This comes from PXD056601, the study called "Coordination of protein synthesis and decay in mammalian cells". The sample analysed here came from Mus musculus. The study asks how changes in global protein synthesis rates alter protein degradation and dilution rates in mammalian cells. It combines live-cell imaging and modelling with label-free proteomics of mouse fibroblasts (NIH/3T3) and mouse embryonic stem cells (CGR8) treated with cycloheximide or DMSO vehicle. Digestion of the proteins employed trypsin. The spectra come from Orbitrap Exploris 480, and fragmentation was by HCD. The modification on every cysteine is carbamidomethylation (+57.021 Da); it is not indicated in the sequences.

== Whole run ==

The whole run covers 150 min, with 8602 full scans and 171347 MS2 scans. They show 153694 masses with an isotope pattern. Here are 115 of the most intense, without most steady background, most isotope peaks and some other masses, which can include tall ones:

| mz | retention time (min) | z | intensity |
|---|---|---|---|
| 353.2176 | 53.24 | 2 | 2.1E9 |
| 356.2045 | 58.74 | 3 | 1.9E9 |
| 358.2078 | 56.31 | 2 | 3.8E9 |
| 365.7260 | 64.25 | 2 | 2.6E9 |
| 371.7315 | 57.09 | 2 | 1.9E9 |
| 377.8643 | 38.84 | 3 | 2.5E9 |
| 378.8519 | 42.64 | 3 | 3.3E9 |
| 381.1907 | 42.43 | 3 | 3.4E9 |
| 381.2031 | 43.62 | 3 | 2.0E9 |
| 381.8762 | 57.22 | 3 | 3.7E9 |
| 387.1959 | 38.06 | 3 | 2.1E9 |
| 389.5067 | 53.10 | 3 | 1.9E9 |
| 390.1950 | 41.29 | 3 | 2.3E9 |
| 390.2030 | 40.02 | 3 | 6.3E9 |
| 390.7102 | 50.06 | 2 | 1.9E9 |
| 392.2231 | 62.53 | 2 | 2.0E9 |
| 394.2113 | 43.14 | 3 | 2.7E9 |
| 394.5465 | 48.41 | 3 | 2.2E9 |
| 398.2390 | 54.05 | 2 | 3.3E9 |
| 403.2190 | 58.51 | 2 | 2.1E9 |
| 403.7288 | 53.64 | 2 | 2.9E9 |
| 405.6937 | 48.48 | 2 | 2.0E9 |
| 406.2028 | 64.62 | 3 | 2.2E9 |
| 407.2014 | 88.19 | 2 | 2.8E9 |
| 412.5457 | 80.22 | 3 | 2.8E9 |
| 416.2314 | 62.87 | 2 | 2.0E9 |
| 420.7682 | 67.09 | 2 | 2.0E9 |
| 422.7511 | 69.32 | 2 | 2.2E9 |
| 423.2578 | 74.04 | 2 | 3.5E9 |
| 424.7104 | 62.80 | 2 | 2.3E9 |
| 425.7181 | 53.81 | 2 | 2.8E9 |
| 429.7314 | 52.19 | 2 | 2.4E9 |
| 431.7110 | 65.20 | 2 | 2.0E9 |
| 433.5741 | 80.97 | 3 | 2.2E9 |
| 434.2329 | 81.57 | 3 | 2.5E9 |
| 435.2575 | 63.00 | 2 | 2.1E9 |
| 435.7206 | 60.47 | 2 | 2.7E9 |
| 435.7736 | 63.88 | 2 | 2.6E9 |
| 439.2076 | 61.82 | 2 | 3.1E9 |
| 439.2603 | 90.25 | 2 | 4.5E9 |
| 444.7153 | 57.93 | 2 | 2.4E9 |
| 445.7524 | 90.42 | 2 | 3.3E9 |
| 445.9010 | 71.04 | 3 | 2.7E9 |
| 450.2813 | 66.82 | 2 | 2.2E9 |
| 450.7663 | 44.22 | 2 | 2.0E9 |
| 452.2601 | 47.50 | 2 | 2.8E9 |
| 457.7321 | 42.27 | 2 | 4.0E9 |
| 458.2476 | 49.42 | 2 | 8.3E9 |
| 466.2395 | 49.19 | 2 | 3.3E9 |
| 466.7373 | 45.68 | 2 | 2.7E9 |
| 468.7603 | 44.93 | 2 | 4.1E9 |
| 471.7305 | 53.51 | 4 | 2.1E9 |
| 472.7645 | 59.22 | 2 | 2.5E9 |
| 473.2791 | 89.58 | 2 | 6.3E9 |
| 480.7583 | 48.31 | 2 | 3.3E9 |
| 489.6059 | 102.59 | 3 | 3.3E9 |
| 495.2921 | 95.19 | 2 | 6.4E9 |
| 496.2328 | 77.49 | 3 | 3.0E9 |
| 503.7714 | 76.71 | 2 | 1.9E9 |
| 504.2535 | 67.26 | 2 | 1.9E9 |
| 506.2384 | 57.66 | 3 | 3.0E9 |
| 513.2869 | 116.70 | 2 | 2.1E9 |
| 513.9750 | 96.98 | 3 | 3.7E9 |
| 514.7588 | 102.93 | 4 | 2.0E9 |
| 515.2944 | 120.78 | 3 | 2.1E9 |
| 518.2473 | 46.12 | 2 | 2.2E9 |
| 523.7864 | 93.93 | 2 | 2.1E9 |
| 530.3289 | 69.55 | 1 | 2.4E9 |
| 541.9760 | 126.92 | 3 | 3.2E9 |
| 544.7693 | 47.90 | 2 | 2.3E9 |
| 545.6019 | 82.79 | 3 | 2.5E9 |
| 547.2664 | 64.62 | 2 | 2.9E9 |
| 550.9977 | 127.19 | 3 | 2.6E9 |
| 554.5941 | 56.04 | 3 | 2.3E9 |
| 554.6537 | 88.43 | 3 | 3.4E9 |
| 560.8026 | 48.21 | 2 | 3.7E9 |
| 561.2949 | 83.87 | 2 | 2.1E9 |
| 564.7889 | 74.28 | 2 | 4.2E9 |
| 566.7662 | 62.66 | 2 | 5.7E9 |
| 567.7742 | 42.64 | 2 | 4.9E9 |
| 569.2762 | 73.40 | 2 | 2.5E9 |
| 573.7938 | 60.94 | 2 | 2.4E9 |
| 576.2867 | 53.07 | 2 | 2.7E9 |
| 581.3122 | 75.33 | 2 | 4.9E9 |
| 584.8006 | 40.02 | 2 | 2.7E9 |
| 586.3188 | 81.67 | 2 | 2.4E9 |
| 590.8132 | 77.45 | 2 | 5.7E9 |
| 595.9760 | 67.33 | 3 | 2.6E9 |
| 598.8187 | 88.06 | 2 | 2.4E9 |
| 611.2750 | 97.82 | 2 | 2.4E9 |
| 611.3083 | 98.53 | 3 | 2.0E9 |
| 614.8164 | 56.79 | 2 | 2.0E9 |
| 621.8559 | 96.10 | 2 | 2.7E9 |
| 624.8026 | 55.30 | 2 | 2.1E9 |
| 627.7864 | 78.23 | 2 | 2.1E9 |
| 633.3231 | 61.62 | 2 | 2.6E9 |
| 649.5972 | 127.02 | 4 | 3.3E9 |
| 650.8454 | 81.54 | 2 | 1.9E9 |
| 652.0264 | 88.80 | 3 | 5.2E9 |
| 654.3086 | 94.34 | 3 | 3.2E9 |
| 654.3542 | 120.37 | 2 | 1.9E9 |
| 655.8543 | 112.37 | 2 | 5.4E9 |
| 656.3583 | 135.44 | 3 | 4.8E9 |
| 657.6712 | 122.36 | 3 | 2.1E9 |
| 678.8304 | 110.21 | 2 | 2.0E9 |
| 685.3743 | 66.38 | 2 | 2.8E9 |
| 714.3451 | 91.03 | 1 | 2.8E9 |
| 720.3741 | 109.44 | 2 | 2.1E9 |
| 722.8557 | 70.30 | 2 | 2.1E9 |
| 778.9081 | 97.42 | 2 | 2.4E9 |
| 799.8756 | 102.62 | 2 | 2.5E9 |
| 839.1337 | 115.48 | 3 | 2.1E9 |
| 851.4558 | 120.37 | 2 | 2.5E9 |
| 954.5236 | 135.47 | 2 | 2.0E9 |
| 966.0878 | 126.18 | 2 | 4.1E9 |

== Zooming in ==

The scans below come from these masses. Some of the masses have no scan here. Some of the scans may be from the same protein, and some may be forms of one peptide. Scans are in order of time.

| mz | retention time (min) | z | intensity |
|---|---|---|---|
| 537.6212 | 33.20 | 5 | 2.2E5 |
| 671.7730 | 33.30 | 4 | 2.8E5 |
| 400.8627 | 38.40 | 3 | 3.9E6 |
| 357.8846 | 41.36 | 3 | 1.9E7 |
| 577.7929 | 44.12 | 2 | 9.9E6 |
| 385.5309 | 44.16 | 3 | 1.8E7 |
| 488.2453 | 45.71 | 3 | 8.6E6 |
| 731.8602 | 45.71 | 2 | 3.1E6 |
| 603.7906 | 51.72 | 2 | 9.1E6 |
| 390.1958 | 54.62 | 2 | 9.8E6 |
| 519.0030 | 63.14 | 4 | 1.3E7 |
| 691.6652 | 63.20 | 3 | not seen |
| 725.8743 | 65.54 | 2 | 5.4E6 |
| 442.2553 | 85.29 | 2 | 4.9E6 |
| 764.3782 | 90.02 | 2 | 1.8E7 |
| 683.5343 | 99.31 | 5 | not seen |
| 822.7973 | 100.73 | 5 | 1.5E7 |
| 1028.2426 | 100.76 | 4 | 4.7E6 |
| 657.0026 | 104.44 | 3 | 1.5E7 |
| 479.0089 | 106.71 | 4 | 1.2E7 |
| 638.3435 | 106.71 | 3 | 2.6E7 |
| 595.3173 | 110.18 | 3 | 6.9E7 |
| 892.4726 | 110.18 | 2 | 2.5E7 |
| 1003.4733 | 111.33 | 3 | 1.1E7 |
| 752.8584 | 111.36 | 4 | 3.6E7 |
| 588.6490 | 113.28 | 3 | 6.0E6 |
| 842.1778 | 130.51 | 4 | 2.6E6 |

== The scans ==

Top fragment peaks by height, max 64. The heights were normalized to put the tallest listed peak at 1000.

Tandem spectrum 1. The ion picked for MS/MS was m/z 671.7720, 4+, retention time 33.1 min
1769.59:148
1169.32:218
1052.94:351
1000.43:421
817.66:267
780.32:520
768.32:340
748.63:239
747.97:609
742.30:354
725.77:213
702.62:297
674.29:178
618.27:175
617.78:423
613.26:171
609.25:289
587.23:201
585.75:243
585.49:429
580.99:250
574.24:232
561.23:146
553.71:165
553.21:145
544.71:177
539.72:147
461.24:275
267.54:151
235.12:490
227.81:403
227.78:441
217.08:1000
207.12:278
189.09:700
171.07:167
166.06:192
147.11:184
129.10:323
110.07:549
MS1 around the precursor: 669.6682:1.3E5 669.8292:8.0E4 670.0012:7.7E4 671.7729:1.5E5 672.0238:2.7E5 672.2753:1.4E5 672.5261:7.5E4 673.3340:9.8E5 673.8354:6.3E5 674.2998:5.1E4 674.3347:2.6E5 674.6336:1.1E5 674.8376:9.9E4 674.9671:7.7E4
Assigned peaks:
  147.11 y1
  461.24 y4
  1000.43 y9
  617.78 y11++
  768.32 y14++
  747.97 y20+++
  780.32 y21+++
  585.49 y21++++
  217.08 b2
  725.77 b13++
  129.10 y1-H2O
  189.09 a2
  207.12 int. PH-CO
  235.12 int. PH
  110.07 imm(H)
  585.75 y21++++ isotope
Ranked matches: {"SEEPHSEESHGDEPHGEESHGQEK": "fairly confident, 90%"}
Protein: Paternally-expressed gene 3 protein (Peg3, Q3URU2)

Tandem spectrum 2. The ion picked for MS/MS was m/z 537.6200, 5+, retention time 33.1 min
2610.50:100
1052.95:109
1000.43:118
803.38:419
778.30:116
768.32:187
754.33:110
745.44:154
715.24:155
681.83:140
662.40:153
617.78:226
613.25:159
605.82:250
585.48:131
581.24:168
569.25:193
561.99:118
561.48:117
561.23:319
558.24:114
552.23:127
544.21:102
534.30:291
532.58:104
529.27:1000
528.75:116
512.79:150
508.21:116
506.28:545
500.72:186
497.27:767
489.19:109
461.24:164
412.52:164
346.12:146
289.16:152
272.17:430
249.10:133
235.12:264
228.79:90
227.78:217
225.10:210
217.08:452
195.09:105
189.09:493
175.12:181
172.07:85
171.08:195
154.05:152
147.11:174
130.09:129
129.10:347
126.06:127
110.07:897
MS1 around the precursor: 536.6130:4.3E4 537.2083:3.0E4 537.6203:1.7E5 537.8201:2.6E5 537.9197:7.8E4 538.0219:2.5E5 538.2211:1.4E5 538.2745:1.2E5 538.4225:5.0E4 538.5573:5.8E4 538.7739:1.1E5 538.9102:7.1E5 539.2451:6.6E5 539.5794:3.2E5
The same neutral mass as scan 1, at another charge and at about the same time. Shared peaks include that scan's b2, y1, y4, y9, y11++ and y14++.
Assigned peaks:
  147.11 y1
  461.24 y4
  1000.43 y9
  500.72 y9++
  569.25 y10++
  617.78 y11++
  768.32 y14++
  558.24 y15+++
  217.08 b2
  346.12 b3
  129.10 y1-H2O
  130.09 y1-NH3
  778.30 b7-H2O
  189.09 a2
  110.07 imm(H)
Ranked matches: {"SEEPHSEESHGDEPHGEESHGQEK": "fairly confident, 90%"}
Protein: Paternally-expressed gene 3 protein (Peg3, Q3URU2)

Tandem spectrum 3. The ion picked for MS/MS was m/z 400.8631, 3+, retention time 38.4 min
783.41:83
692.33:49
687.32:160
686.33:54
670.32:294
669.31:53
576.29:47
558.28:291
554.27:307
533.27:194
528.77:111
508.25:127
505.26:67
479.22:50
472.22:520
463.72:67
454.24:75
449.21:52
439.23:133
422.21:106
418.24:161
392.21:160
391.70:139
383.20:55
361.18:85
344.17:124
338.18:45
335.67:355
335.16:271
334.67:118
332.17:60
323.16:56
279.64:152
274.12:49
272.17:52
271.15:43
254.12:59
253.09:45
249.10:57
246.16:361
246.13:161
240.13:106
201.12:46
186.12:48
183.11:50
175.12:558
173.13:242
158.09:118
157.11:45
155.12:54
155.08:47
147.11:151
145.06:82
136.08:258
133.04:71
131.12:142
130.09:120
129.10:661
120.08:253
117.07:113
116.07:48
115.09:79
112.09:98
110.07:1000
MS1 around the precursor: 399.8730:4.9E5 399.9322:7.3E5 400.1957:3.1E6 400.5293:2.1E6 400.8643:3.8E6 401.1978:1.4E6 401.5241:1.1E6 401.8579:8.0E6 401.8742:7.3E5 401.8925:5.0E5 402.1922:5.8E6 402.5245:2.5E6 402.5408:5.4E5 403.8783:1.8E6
Assigned peaks:
  175.12 y1
  418.24 y3
  533.27 y4
  670.32 y5
  335.67 y5++
  783.41 y6
  392.21 y6++
  472.22 y7++
  528.77 y8++
  145.06 b2
  334.67 b6++
  157.11 y1-H2O
  158.09 y1-NH3
  463.72 y7-NH3++
  240.13 b3-H2O
  117.07 a2
  173.13 int. SI-CO
  183.11 int. SI-H2O
  201.12 int. SI
  246.13 int. IC-CO
  253.09 int. HD
  274.12 int. IC
  110.07 imm(H)
  112.09 imm(R-NH3)
  133.04 imm(C(cam))
Ranked matches: {"GSICLHDKDR": "confident, 99%"}
Protein: Acyl-coenzyme A thioesterase MBLAC2 (Mblac2, Q8BL86)

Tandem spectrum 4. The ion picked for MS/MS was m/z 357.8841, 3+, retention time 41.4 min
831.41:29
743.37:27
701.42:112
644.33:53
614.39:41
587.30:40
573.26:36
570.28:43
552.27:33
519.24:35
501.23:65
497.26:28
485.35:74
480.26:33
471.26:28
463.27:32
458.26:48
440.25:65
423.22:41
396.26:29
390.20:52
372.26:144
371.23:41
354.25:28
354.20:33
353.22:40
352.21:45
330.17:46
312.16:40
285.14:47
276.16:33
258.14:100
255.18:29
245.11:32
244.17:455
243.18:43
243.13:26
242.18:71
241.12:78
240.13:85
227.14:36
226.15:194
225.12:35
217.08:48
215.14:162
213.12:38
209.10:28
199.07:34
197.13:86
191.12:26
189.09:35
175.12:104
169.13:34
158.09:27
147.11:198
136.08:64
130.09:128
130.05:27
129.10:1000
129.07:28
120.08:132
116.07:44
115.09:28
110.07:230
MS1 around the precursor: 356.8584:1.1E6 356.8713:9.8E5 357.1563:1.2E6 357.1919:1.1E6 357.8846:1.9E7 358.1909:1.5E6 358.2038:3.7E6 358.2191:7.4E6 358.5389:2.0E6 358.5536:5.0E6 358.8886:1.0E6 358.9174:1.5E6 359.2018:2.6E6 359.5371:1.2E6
Assigned peaks:
  147.11 y1
  244.17 y2
  372.26 y3
  485.35 y4
  243.18 y4++
  614.39 y5
  701.42 y6
  258.14 b2
  371.23 b3
  458.26 b4
  587.30 b5
  463.27 b8++
  129.10 y1-H2O
  130.09 y1-NH3
  226.15 y2-H2O
  227.14 y2-NH3
  240.13 b2-H2O
  241.12 b2-NH3
  353.22 b3-H2O
  354.20 b3-NH3
  440.25 b4-H2O
  570.28 b5-NH3
  352.21 p-NH3+++
  312.16 int. ELS-H2O
  330.17 int. ELS
Ranked matches: {"KELSELKPK": "confident, 99%"}
Protein: Cysteine and histidine-rich domain-containing protein 1 (Chordc1, Q9D1P4)

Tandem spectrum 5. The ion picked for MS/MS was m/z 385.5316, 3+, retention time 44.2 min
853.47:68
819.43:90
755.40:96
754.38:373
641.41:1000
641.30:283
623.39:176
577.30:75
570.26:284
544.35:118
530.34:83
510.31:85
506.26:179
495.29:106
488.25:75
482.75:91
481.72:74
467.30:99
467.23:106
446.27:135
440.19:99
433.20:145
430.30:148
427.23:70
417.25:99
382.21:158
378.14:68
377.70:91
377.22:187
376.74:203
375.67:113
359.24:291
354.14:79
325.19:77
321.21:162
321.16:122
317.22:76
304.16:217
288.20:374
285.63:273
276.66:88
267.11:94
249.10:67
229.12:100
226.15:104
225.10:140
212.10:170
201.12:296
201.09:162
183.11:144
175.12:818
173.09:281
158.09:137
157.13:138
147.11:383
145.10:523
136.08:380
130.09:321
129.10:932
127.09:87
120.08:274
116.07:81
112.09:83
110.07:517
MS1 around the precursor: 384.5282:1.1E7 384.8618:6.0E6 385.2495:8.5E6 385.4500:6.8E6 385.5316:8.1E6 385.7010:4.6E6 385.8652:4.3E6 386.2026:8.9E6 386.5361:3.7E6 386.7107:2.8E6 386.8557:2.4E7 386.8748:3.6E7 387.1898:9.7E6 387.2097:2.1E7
Assigned peaks:
  175.12 y1
  304.16 y2
  433.20 y3
  570.26 y4
  285.63 y4++
  641.30 y5
  321.16 y5++
  754.38 y6
  377.70 y6++
  427.23 y7++
  173.09 b2
  158.09 y1-NH3
  482.75 y8-H2O++
  145.10 a2
  110.07 imm(H)
  112.09 imm(R-NH3)
Ranked matches: {"TAEVLAHEER": "confident, 99%"}
Protein: Tuftelin-interacting protein 11 (Tfip11, Q9ERA6)

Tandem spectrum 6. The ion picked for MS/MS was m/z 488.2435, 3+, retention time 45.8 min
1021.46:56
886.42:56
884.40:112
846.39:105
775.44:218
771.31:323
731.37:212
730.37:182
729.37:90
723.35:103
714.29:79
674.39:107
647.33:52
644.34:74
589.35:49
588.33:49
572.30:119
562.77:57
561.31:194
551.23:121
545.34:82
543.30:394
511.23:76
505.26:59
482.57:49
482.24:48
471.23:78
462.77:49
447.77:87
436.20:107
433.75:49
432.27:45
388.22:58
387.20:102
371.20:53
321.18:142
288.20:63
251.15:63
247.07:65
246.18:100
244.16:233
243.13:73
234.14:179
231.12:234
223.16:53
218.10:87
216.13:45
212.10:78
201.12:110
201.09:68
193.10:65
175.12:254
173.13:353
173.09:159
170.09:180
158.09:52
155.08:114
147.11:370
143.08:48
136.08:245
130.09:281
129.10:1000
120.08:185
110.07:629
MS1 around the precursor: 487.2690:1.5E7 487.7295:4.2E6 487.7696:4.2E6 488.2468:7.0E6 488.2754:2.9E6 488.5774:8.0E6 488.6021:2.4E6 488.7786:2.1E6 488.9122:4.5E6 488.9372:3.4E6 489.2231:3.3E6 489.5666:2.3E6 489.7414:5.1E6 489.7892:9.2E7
Assigned peaks:
  147.11 y1
  234.14 y2
  321.18 y3
  436.20 y4
  551.23 y5
  714.29 y6
  771.31 y7
  884.40 y8
  1021.46 y9
  511.23 y9++
  201.09 b2
  129.10 y1-H2O
  130.09 y1-NH3
  216.13 y2-H2O
  561.31 b5-H2O
  674.39 b6-H2O
  505.26 b9-H2O++
  562.77 b10-H2O++
  173.09 a2
  482.24 p-H2O+++
  110.07 imm(H)
  136.08 imm(Y)
  482.57 p-H2O+++ isotope
Ranked matches: {"EAIKHIGYDDSSK": "confident, 99%"}
Protein: S-adenosylmethionine synthase isoform type-2 (Mat2a, Q3THS6)

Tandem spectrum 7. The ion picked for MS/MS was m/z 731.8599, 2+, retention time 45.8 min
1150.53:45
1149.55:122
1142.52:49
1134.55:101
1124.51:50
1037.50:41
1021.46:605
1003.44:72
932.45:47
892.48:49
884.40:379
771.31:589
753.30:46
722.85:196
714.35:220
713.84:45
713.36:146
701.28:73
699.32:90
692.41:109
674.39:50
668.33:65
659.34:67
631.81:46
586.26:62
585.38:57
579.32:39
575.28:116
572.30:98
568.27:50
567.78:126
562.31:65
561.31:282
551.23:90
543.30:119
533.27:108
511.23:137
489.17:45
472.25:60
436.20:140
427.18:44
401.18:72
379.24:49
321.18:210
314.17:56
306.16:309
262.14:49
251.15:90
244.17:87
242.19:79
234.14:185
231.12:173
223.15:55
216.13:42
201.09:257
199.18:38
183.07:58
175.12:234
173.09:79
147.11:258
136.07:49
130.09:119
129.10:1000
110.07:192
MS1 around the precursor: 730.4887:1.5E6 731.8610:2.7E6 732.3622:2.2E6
Same neutral mass as scan 6, in a different charge state and at about the same time. Recurring here: scan 6's y2, y3, y4, y5, y7, y8, y9 and y9++.
Assigned peaks:
  147.11 y1
  234.14 y2
  321.18 y3
  436.20 y4
  551.23 y5
  771.31 y7
  884.40 y8
  1021.46 y9
  511.23 y9++
  1149.55 y10
  575.28 y10++
  201.09 b2
  314.17 b3
  579.32 b5
  692.41 b6
  129.10 y1-H2O
  130.09 y1-NH3
  216.13 y2-H2O
  753.30 y7-H2O
  1003.44 y9-H2O
  183.07 b2-H2O
  561.31 b5-H2O
  674.39 b6-H2O
  173.09 a2
  722.85 p-H2O++
  223.15 int. HI-CO
  242.19 int. IK
  251.15 int. HI
  379.24 int. IKH
  110.07 imm(H)
  136.07 imm(Y)
Ranked matches: {"EAIKHIGYDDSSK": "confident, 99%"}
Protein: S-adenosylmethionine synthase isoform type-2 (Mat2a, Q3THS6)

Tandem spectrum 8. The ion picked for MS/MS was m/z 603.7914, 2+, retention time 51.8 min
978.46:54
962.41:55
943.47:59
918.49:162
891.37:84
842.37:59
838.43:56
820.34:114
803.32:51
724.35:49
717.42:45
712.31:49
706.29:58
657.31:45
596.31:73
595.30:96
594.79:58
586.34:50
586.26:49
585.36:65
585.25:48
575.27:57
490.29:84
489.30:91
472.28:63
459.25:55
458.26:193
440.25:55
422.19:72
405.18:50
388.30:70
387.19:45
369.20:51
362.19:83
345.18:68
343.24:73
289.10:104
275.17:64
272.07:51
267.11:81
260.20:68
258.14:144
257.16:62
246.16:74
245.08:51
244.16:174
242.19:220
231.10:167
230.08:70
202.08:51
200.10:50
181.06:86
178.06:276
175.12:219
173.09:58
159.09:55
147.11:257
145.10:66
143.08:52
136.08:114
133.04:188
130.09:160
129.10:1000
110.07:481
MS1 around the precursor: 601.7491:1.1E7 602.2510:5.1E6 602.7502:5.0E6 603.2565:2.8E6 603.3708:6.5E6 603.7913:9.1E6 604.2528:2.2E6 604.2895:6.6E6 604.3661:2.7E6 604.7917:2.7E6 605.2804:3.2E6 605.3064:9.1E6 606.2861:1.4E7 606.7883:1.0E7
Assigned peaks:
  147.11 y1
  275.17 y2
  489.30 y4
  717.42 y6
  918.49 y8
  289.10 b2
  129.10 y1-H2O
  130.09 y1-NH3
  257.16 y2-H2O
  258.14 y2-NH3
  472.28 y4-NH3
  272.07 b2-NH3
  585.25 b5-H2O
  133.04 a1
  594.79 p-H2O++
Ranked matches: {"CQSNLDTLQK": "confident, 99%"}
Protein: General transcription and DNA repair factor IIH helicase subunit XPD (Ercc2, O08811)

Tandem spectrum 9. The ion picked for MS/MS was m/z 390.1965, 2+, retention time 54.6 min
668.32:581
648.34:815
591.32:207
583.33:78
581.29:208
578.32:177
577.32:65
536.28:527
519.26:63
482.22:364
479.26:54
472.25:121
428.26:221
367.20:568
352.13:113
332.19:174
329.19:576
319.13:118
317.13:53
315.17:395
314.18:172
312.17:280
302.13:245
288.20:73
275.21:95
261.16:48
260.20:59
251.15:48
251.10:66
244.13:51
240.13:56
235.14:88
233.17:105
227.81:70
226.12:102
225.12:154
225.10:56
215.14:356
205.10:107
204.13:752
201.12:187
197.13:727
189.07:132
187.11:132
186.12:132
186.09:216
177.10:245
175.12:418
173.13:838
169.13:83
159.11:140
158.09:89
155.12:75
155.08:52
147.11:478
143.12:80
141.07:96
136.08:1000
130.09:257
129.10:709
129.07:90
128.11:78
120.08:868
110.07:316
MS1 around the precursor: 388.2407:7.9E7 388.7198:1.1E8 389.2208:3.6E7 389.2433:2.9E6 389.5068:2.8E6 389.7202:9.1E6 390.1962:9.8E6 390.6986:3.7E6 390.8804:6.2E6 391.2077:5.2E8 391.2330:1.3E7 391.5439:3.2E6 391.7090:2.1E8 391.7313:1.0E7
Assigned peaks:
  175.12 y1
  329.19 y3
  428.26 y4
  591.32 y5
  648.34 y6
  189.07 b2
  352.13 b3
  158.09 y1-NH3
  312.17 y3-NH3
  136.08 imm(Y)
Ranked matches: {"MGYVPGR": "confident, 99%"}
Protein: Tuftelin-interacting protein 11 (Tfip11, Q9ERA6)

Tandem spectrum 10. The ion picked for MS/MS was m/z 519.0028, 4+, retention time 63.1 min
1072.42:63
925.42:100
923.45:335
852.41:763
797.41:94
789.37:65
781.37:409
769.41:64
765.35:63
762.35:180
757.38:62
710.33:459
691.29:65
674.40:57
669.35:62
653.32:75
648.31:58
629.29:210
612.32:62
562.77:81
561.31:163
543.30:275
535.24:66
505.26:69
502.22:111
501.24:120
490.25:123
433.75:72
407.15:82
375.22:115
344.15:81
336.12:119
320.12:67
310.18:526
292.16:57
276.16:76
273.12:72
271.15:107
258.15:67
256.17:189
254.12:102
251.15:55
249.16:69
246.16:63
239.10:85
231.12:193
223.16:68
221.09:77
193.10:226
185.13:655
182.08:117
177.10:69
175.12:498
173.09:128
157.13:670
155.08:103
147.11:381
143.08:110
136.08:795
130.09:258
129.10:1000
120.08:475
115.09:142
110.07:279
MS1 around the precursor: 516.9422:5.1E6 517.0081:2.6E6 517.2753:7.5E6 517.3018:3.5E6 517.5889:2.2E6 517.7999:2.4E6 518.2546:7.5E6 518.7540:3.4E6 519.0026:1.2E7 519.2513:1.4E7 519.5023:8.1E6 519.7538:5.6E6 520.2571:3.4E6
Assigned peaks:
  147.11 y1
  310.18 y2
  629.29 y5
  757.38 y6
  691.29 y12++
  375.22 b7++
  129.10 y1-H2O
  130.09 y1-NH3
  292.16 y2-H2O
  561.31 b5-H2O
  674.40 b6-H2O
  505.26 b9-H2O++
  562.77 b10-H2O++
  173.09 a2
  320.12 int. GFD
  336.12 int. GYD
  110.07 imm(H)
  120.08 imm(F)
  136.08 imm(Y)
Ranked matches: {"EAIKHIGYDDSSKGFDYK": "fairly confident, 90%"}
Protein: S-adenosylmethionine synthase isoform type-2 (Mat2a, Q3THS6)

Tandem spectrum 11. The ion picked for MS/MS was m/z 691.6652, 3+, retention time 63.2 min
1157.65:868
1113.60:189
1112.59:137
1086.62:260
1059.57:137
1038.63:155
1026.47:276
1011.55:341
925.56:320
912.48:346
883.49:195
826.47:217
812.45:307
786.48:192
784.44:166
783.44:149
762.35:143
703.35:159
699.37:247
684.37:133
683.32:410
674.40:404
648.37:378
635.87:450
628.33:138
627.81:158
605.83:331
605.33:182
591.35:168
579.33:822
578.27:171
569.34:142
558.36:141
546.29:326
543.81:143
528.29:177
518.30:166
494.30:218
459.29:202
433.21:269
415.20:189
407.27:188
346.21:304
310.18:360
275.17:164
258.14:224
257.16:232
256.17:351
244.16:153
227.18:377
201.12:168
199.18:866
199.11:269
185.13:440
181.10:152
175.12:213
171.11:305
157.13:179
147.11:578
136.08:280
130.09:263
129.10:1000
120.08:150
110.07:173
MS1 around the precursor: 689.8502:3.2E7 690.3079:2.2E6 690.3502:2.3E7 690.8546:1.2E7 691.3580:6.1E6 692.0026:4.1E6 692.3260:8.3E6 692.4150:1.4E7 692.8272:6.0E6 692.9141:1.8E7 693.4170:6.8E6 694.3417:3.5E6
Assigned peaks:
  147.11 y1
  310.18 y2
  579.33 b5
  912.48 b8
  129.10 y1-H2O
  130.09 y1-NH3
  674.40 b6-H2O
  110.07 imm(H)
  120.08 imm(F)
  136.08 imm(Y)
Ranked matches: {"EAIKHIGYDDSSKGFDYK": "tentative, 60%"}
Protein: S-adenosylmethionine synthase isoform type-2 (Mat2a, Q3THS6), if the peptide is right
Likely interfering peptide: IIAGDKEVVIAQK (2+), giving b2 227.18, y2 275.17, y3 346.21, y4 459.29, y5 558.36, y7 786.48, b8 826.47, y10 1086.62, y11 1157.65

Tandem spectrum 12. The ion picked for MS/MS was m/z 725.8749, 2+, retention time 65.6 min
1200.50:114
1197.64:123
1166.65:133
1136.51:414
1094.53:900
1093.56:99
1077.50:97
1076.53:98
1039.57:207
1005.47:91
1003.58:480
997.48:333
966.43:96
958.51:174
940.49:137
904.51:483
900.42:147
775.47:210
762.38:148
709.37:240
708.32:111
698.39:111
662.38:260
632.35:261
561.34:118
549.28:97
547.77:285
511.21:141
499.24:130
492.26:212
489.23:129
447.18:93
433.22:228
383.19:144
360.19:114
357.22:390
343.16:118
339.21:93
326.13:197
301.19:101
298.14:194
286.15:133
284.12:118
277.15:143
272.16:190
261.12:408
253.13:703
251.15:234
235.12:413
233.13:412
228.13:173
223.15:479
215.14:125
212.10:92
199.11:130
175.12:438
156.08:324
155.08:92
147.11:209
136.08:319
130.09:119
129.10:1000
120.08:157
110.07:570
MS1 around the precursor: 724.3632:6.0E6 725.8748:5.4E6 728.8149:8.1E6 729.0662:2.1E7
Assigned peaks:
  147.11 y1
  900.42 y8
  997.48 y9
  499.24 y9++
  1094.53 y10
  547.77 y10++
  940.49 b9
  129.10 y1-H2O
  130.09 y1-NH3
  1077.50 y10-NH3
  212.10 int. PGG
  120.08 imm(F)
  136.08 imm(Y)
Ranked matches: {"KLDPPGGQFYNSK": "fairly confident, 90%"}
Protein: CD2 antigen cytoplasmic tail-binding protein 2 (Cd2bp2, Q9CWK3)
Likely interfering peptide: ADPYVEITGTAGKK (2+), giving b3 284.12, y6 561.34, y7 662.38, y8 775.47, y9 904.51, y10 1003.58, y11 1166.65

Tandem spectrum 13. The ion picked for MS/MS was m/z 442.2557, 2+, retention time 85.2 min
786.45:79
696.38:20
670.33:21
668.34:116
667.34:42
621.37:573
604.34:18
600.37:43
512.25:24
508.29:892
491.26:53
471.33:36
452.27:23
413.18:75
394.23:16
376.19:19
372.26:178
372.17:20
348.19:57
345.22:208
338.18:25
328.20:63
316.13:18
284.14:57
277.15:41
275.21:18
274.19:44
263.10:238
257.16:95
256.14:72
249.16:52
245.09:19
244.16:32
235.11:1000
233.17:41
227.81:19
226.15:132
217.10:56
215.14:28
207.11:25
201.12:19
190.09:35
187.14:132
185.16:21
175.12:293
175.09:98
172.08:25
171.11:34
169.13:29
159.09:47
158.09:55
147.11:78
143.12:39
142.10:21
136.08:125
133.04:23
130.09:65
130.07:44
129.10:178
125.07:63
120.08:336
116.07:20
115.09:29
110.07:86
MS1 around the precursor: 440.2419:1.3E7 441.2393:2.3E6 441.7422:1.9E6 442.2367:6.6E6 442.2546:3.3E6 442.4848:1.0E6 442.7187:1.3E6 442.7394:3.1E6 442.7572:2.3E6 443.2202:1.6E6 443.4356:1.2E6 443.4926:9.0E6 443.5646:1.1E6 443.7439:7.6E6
Assigned peaks:
  147.11 y1
  275.21 y2
  372.26 y3
  471.33 y4
  600.37 y5
  786.45 y6
  284.14 b2
  413.18 b3
  512.25 b4
  129.10 y1-H2O
  130.09 y1-NH3
  256.14 a2
  159.09 imm(W)
Ranked matches: {"PWEVPKK": "fairly confident, 90%"}
Protein: S-adenosylmethionine synthase isoform type-2 (Mat2a, Q3THS6) (or a close relative)

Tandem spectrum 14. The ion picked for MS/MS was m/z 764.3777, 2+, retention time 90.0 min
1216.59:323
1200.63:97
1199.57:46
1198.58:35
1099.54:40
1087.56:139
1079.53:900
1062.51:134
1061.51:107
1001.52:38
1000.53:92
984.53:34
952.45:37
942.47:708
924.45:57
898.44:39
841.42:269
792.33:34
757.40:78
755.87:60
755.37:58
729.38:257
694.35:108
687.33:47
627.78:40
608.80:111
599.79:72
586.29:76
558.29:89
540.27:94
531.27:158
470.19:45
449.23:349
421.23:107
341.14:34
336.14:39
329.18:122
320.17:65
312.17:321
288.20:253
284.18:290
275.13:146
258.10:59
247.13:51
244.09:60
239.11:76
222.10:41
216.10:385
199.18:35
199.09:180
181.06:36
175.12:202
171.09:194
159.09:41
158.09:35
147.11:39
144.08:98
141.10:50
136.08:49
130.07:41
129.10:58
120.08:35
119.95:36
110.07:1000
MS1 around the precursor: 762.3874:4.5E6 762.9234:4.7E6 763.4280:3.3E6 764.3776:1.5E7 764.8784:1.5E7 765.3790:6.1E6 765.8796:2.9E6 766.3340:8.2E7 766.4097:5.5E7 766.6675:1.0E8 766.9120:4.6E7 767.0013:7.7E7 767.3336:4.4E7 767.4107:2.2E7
Assigned peaks: no ion series assigned
Ranked matches: unidentified

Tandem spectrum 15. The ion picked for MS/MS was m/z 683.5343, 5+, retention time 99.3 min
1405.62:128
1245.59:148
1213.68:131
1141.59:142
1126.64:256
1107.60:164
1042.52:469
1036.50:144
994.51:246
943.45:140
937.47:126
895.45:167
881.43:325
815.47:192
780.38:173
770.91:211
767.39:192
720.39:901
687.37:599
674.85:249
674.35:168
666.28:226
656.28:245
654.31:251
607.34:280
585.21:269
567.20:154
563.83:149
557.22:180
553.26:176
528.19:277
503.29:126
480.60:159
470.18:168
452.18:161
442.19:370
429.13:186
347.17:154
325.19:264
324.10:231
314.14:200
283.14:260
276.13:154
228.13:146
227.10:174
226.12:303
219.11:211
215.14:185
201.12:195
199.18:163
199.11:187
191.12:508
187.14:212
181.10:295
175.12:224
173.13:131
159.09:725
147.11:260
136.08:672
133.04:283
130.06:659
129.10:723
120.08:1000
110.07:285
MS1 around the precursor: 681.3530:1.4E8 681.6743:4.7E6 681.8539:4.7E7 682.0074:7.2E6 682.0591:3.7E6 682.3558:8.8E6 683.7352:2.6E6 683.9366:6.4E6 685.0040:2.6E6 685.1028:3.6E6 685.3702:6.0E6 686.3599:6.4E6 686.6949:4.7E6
Assigned peaks:
  147.11 y1
  503.29 y5
  687.37 y7
  815.47 y8
  1126.64 y11
  563.83 y11++
  1213.68 y12
  607.34 y12++
  720.39 y14++
  480.60 y14+++
  770.91 y15++
  219.11 b2
  347.17 b3
  1245.59 b11
  1405.62 b12
  129.10 y1-H2O
  191.12 a2
  283.14 int. PAN
  314.14 int. PES
  110.07 imm(H)
  120.08 imm(F)
  133.04 imm(C(cam))
  159.09 imm(W)
Ranked matches: {"AFQFVETHGEVCPANWTPESPTIKPSPTASK": "fairly confident, 90%"}
Protein: Thioredoxin-dependent peroxide reductase, mitochondrial (Prdx3, P20108)

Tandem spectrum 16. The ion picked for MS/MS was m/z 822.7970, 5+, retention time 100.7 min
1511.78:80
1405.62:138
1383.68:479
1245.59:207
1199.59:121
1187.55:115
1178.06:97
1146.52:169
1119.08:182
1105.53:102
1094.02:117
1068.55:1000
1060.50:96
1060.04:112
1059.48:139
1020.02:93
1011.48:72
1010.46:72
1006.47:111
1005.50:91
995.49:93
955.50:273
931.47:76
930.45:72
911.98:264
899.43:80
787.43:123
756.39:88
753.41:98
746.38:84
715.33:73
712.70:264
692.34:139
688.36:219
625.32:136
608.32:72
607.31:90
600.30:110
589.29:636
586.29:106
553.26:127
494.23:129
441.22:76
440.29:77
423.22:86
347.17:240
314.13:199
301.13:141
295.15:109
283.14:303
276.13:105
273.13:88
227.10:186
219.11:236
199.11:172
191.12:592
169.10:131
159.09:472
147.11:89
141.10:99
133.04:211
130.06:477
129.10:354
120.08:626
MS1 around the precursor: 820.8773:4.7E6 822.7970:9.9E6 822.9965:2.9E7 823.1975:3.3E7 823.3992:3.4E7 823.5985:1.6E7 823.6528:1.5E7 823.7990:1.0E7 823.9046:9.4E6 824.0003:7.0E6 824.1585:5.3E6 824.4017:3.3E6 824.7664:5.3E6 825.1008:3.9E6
Compared with scan 15, this peptide measures about 696.31 Da heavier. Recurring here: scan 15's b2, b3, b11, b12 and y1. Shifted by that mass, divided by the ion's charge: that scan's y5 to 1199.59 (y10 here), y7 to 1383.68 (y12 here), y8 to 1511.78 (y13 here), y11++ to 911.98 (y16++ here), y12++ to 955.50 (y17++ here).
Assigned peaks:
  147.11 y1
  423.22 y3
  586.29 y4
  715.33 y5
  930.45 y7
  1199.59 y10
  600.30 y10++
  1383.68 y12
  692.34 y12++
  1511.78 y13
  756.39 y13++
  911.98 y16++
  608.32 y16+++
  955.50 y17++
  1020.02 y18++
  1068.55 y19++
  712.70 y19+++
  1119.08 y20++
  746.38 y20+++
  219.11 b2
  347.17 b3
  494.23 b4
  1146.52 b10
  1245.59 b11
  1405.62 b12
  129.10 y1-H2O
  1060.04 y19-NH3++
  191.12 a2
  141.10 int. PA-CO
  169.10 int. PA
  199.11 int. TP
  227.10 int. PE
  273.13 int. NW-CO
  283.14 int. PAN
  301.13 int. NW
  314.13 int. PES
  440.29 int. PTIK
  625.32 int. PESPTI
  120.08 imm(F)
  133.04 imm(C(cam))
  159.09 imm(W)
Ranked matches: {"AFQFVETHGEVCPANWTPESPTIKPSPTASKEYFEK": "confident, 99%"}
Protein: Thioredoxin-dependent peroxide reductase, mitochondrial (Prdx3, P20108)
Likely interfering peptide: VAPQHASADEVVVSEAESHVSGVSMVVPSTER (4+), giving y5 589.29, y6 688.36, y7 787.43, y9 1005.50, b11 1105.53

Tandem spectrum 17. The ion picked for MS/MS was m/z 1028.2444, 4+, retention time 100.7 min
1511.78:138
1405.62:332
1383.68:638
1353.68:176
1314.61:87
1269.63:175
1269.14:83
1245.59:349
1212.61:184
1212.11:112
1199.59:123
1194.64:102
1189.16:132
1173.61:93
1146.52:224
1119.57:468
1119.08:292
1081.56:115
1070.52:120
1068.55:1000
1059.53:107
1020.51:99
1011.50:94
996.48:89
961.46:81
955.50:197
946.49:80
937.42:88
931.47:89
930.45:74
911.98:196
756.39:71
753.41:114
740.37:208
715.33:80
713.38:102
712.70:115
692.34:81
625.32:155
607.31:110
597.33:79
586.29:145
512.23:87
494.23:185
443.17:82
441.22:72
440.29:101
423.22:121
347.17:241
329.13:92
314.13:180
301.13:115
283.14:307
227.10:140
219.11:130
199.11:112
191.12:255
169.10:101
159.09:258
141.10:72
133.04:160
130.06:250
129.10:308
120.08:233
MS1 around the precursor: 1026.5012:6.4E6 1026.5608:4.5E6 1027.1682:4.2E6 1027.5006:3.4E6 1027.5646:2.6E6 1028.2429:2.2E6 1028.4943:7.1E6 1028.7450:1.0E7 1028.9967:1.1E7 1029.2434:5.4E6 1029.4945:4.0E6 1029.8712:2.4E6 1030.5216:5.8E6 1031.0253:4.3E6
Same neutral mass as scan 16, in a different charge state and at about the same time. The peaks in common include scan 16's y12++, y13, y13++, y16++, y17++, y19++, y19+++ and y20++.
Assigned peaks:
  423.22 y3
  586.29 y4
  715.33 y5
  930.45 y7
  1199.59 y10
  1383.68 y12
  692.34 y12++
  1511.78 y13
  756.39 y13++
  911.98 y16++
  955.50 y17++
  1068.55 y19++
  712.70 y19+++
  1119.08 y20++
  1212.11 y21++
  1269.14 y22++
  219.11 b2
  347.17 b3
  494.23 b4
  1146.52 b10
  1245.59 b11
  1405.62 b12
  937.42 b16++
  129.10 y1-H2O
  946.49 y17-H2O++
  1011.50 y18-NH3++
  1059.53 y19-H2O++
  191.12 a2
  141.10 int. PA-CO
  169.10 int. PA
  199.11 int. TP
  227.10 int. PE
  283.14 int. PAN
  301.13 int. NW
  314.13 int. PES
  329.13 int. CPA
  440.29 int. PTIK
  443.17 int. CPAN
  512.23 int. PESPT
  625.32 int. PESPTI
  120.08 imm(F)
  133.04 imm(C(cam))
  159.09 imm(W)
  1119.57 y20++ isotope
  1212.61 y21++ isotope
  1269.63 y22++ isotope
Ranked matches: {"AFQFVETHGEVCPANWTPESPTIKPSPTASKEYFEK": "confident, 99%"}
Protein: Thioredoxin-dependent peroxide reductase, mitochondrial (Prdx3, P20108)

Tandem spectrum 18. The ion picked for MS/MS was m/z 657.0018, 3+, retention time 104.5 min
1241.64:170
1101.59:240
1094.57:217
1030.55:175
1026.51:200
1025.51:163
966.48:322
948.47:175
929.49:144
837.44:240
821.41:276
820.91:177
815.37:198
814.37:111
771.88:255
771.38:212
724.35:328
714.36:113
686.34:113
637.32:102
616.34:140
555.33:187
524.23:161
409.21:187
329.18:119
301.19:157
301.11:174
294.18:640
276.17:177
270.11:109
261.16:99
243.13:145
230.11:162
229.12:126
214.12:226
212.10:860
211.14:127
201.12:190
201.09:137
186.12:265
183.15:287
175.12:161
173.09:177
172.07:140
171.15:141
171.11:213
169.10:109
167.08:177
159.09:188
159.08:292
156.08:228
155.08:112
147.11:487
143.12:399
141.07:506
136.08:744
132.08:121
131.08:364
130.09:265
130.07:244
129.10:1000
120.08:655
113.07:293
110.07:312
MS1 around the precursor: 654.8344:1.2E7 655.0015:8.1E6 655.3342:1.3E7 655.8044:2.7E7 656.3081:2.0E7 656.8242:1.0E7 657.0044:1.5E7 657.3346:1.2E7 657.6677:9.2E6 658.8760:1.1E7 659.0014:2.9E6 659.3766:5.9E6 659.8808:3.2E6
Assigned peaks:
  147.11 y1
  294.18 y2
  409.21 y3
  524.23 y4
  637.32 y5
  724.35 y6
  837.44 y7
  966.48 y8
  1094.57 y9
  1241.64 y10
  714.36 y12++
  771.38 y13++
  820.91 y14++
  159.08 b2
  230.11 b3
  329.18 b4
  129.10 y1-H2O
  130.09 y1-NH3
  276.17 y2-H2O
  948.47 y8-H2O
  141.07 b2-H2O
  212.10 b3-H2O
  131.08 a2
  301.19 a4
  143.12 int. AV-CO
  155.08 int. TA-H2O
  171.11 int. AV
  172.07 int. NG
  173.09 int. TA
  186.12 int. VN-CO
  201.12 int. LS
  214.12 int. VN
  229.12 int. LD
  243.13 int. EL
  301.11 int. NGE
  120.08 imm(F)
  771.88 y13++ isotope
  821.41 y14++ isotope
Ranked matches: {"GTAVVNGEFKELSLDDFK": "confident, 99%"}
Protein: Thioredoxin-dependent peroxide reductase, mitochondrial (Prdx3, P20108)

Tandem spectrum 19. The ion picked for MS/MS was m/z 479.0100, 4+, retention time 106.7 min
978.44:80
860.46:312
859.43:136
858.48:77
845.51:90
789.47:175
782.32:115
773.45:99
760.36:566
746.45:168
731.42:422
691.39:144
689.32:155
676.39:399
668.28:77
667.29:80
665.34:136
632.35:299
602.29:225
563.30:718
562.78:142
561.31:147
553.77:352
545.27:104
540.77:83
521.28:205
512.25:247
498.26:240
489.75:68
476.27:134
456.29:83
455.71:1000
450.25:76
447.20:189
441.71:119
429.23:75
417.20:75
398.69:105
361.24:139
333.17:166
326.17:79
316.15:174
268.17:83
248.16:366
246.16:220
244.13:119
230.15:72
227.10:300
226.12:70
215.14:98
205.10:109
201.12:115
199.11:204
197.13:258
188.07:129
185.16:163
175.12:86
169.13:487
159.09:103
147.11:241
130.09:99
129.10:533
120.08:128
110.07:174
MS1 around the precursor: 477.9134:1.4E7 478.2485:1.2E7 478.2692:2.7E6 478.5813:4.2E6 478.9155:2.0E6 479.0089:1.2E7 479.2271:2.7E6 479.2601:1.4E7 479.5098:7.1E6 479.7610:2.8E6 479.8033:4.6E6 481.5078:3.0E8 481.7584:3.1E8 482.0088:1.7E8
Assigned peaks:
  147.11 y1
  248.16 y2
  361.24 y3
  476.27 y4
  563.30 y5
  676.39 y6
  789.47 y7
  244.13 b2
  665.34 b7
  333.17 b7++
  398.69 b8++
  455.71 b9++
  512.25 b10++
  562.78 b11++
  129.10 y1-H2O
  130.09 y1-NH3
  230.15 y2-H2O
  226.12 b2-H2O
  227.10 b2-NH3
  447.20 b9-NH3++
  553.77 b11-H2O++
  197.13 int. IT-H2O
  201.12 int. LS
  215.14 int. IT
  316.15 int. LSD
  417.20 int. SDIT
  429.23 int. LLSD
  110.07 imm(H)
Ranked matches: {"KN[+0.9840]GGLGHMNITLLSDITK": "confident, 98%"}
Protein: Thioredoxin-dependent peroxide reductase, mitochondrial (Prdx3, P20108)

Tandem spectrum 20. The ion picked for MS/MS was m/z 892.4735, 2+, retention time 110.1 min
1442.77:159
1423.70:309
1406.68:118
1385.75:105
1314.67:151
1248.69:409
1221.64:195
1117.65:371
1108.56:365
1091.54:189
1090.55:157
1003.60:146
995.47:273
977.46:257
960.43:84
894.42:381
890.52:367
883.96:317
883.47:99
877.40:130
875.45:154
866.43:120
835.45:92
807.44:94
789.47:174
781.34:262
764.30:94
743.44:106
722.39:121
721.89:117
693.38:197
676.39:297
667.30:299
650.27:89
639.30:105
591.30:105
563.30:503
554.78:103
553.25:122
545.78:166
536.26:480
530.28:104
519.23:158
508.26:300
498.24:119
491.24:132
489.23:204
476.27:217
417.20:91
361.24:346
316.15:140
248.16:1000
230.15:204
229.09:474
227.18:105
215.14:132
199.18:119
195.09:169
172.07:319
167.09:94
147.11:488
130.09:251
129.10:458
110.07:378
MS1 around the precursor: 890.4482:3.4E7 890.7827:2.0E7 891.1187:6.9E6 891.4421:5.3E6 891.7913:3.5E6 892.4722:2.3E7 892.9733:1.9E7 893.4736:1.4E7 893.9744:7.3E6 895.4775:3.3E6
Relative to scan 19, this peptide measures about 129.08 Da lighter. Shared peaks include scan 19's y1, y2, y3, y4, y5, y6 and y7. Moved by the same mass, divided by the ion's charge: that scan's b7 to 536.26 (b6 here), b11++ to 498.24 (b10++ here).
Assigned peaks:
  147.11 y1
  248.16 y2
  361.24 y3
  476.27 y4
  563.30 y5
  676.39 y6
  789.47 y7
  890.52 y8
  1003.60 y9
  1117.65 y10
  1248.69 y11
  1385.75 y12
  693.38 y12++
  1442.77 y13
  721.89 y13++
  835.45 y16++
  172.07 b2
  229.09 b3
  536.26 b6
  667.30 b7
  781.34 b8
  894.42 b9
  995.47 b10
  498.24 b10++
  1108.56 b11
  554.78 b11++
  1221.64 b12
  1423.70 b14
  129.10 y1-H2O
  130.09 y1-NH3
  230.15 y2-H2O
  519.23 b6-NH3
  650.27 b7-NH3
  877.40 b9-NH3
  977.46 b10-H2O
  489.23 b10-H2O++
  1090.55 b11-H2O
  1091.54 b11-NH3
  545.78 b11-H2O++
  1406.68 b14-NH3
  508.26 a6
  639.30 a7
  866.43 a9
  883.47 p-H2O++
  883.96 p-NH3++
  167.09 int. GH-CO
  195.09 int. GH
  199.18 int. LL-CO
  215.14 int. IT
  227.18 int. LL
  316.15 int. LSD
  417.20 int. SDIT
  110.07 imm(H)
  722.39 y13++ isotope
Ranked matches: {"NGGLGHMNITLLSDITK": "confident, 99%"}
Protein: Thioredoxin-dependent peroxide reductase, mitochondrial (Prdx3, P20108)

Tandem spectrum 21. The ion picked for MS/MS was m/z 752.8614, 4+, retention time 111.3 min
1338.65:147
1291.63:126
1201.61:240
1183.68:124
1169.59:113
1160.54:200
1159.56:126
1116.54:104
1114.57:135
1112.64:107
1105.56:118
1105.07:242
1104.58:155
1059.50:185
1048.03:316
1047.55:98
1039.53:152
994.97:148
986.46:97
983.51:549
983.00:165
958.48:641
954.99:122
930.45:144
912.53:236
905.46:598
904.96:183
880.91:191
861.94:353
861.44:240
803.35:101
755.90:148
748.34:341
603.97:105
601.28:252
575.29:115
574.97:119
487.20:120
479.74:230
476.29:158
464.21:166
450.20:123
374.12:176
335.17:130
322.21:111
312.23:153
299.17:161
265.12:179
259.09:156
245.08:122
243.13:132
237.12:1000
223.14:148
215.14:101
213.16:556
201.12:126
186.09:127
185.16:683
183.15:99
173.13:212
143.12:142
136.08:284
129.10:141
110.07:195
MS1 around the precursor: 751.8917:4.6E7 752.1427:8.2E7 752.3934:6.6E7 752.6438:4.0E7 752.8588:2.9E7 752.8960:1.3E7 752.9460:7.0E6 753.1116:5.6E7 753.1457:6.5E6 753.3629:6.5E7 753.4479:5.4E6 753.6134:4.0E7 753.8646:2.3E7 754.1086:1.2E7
Assigned peaks:
  335.17 y3
  464.21 y4
  601.28 y5
  748.34 y6
  958.48 y8
  479.74 y8++
  1114.57 y10
  1201.61 y11
  1338.65 y12
  880.91 y15++
  930.45 y16++
  994.97 y17++
  1059.50 y18++
  265.12 b2
  450.20 b4
  129.10 y1-H2O
  986.46 y17-NH3++
  237.12 a2
  299.17 int. QGL
  110.07 imm(H)
  136.08 imm(Y)
Ranked matches: {"TYQGLQSLEEVCVYHSGVPIFHEGMK": "confident, 99%"}
Protein: Cysteine and histidine-rich domain-containing protein 1 (Chordc1, Q9D1P4)

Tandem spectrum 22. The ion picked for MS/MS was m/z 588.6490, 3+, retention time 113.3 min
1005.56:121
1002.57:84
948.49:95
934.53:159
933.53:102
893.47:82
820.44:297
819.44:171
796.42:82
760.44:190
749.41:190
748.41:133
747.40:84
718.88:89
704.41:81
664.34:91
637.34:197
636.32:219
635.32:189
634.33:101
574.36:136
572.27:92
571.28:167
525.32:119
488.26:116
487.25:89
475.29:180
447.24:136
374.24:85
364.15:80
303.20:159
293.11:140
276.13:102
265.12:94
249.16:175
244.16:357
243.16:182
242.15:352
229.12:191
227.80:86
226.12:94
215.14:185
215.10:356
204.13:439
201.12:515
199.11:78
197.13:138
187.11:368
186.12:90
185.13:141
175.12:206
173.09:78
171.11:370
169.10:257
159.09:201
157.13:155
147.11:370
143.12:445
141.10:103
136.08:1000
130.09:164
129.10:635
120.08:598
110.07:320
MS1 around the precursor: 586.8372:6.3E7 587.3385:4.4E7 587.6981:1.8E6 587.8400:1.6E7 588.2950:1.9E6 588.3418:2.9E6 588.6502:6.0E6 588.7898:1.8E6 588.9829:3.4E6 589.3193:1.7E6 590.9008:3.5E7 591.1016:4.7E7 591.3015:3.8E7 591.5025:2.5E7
Assigned peaks:
  147.11 y1
  204.13 y2
  303.20 y3
  374.24 y4
  475.29 y5
  574.36 y6
  760.44 y7
  1002.57 y9
  718.88 y13++
  215.10 b2
  129.10 y1-H2O
  130.09 y1-NH3
  186.12 y2-H2O
  636.32 b11-H2O++
  187.11 a2
  364.15 int. YEA
  136.08 imm(Y)
  159.09 imm(W)
Ranked matches: {"VDLYEAANKWVTAVGK": "confident, 99%"}
Protein: Prostaglandin E synthase 2 (Ptges2, Q8BWM0)

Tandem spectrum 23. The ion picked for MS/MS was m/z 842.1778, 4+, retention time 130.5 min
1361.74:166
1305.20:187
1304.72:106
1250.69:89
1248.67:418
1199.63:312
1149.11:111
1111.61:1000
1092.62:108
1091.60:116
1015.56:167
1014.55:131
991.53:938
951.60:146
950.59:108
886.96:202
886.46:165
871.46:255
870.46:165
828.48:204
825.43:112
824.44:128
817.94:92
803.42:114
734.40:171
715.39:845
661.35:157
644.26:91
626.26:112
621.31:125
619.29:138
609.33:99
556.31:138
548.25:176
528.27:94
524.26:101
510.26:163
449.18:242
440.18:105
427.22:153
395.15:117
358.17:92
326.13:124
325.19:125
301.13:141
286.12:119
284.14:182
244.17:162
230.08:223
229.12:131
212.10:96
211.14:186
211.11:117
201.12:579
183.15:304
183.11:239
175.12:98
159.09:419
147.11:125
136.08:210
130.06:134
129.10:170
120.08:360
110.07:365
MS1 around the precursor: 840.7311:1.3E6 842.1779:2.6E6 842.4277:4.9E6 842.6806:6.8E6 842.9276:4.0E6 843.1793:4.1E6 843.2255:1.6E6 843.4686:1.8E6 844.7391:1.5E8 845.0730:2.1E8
Assigned peaks:
  175.12 y1
  715.39 y6
  828.48 y7
  1014.55 y8
  1111.61 y9
  556.31 y9++
  1248.67 y10
  1361.74 y11
  817.94 y13++
  886.46 y14++
  991.53 y16++
  661.35 y16+++
  1091.60 y18++
  1149.11 y19++
  1199.63 y20++
  229.12 b2
  644.26 b5
  211.11 b2-H2O
  326.13 b3-H2O
  440.18 b4-H2O
  626.26 b5-H2O
  201.12 a2
  183.15 int. PL-CO
  211.14 int. PL
  212.10 int. NP
  230.08 int. DN
  284.14 int. PW
  301.13 int. NW
  325.19 int. NPL
  427.22 int. PLTD
  524.26 int. IHSW
  621.31 int. PIHSW
  734.40 int. PIHSWI
  110.07 imm(H)
  159.09 imm(W)
  886.96 y14++ isotope
Ranked matches: {"EVDNWNPLTDTVPIHSWIHPWLPLMQAR": "confident, 99%"}
Protein: Tuftelin-interacting protein 11 (Tfip11, Q9ERA6)

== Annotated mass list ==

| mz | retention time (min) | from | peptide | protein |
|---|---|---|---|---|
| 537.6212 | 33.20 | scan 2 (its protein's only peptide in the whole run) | SEEPHSEESHGDEPHGEESHGQEK | Peg3 (rests on one peptide) |
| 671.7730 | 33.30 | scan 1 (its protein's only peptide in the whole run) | SEEPHSEESHGDEPHGEESHGQEK | Peg3 (rests on one peptide) |
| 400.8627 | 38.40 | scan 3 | GSICLHDKDR | Mblac2 |
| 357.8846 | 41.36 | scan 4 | KELSELKPK | Chordc1 |
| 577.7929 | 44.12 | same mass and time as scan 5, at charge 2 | TAEVLAHEER | Tfip11 |
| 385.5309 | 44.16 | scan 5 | TAEVLAHEER | Tfip11 |
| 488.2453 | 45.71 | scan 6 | EAIKHIGYDDSSK | Mat2a |
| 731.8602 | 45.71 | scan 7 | EAIKHIGYDDSSK | Mat2a |
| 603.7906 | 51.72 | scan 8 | CQSNLDTLQK | Ercc2 |
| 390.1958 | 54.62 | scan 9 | MGYVPGR | Tfip11 |
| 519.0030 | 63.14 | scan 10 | EAIKHIGYDDSSKGFDYK | Mat2a |
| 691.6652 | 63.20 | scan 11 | EAIKHIGYDDSSKGFDYK (uncertain) | Mat2a, if the peptide is right |
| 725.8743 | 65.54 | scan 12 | KLDPPGGQFYNSK | Cd2bp2 |
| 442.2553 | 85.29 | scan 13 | PWEVPKK | Mat2a (or a close relative) |
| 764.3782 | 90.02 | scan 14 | unassigned | - |
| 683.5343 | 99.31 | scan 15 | AFQFVETHGEVCPANWTPESPTIKPSPTASK | Prdx3 |
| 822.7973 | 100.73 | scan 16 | AFQFVETHGEVCPANWTPESPTIKPSPTASKEYFEK | Prdx3 |
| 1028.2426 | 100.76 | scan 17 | AFQFVETHGEVCPANWTPESPTIKPSPTASKEYFEK | Prdx3 |
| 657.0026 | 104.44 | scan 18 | GTAVVNGEFKELSLDDFK | Prdx3 |
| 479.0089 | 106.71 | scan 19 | KN[+0.9840]GGLGHMNITLLSDITK | Prdx3 |
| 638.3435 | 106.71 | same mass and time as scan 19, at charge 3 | KN[+0.9840]GGLGHMNITLLSDITK | Prdx3 |
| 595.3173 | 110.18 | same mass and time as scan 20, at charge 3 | NGGLGHMNITLLSDITK | Prdx3 |
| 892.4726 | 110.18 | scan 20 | NGGLGHMNITLLSDITK | Prdx3 |
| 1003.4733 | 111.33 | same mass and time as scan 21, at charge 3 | TYQGLQSLEEVCVYHSGVPIFHEGMK | Chordc1 |
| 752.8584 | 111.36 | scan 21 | TYQGLQSLEEVCVYHSGVPIFHEGMK | Chordc1 |
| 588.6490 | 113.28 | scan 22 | VDLYEAANKWVTAVGK | Ptges2 |
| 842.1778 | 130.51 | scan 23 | EVDNWNPLTDTVPIHSWIHPWLPLMQAR | Tfip11 |

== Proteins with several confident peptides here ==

- Scans 4 and 21: 2 peptides of Cysteine and histidine-rich domain-containing protein 1 (Chordc1, Q9D1P4). These scans cover residues 83-91 and 165-190 of its 331 residues.
- Scans 5, 9 and 23: 3 peptides of Tuftelin-interacting protein 11 (Tfip11, Q9ERA6). These scans cover residues 161-167, 360-369 and 536-563 of its 838 residues.
- Scans 6, 7, 10 and 13: 3 peptides of S-adenosylmethionine synthase isoform type-2 (Mat2a, Q3THS6). These scans cover residues 85-102 and 386-392 of its 395 residues. 1 of the peptides could also come from a close relative. Scan 11 may belong here too.
- Scans 15, 16, 17, 18, 19 and 20: 5 peptides of Thioredoxin-dependent peroxide reductase, mitochondrial (Prdx3, P20108). These scans cover residues 75-92, 150-167 and 219-254 of its 257 residues.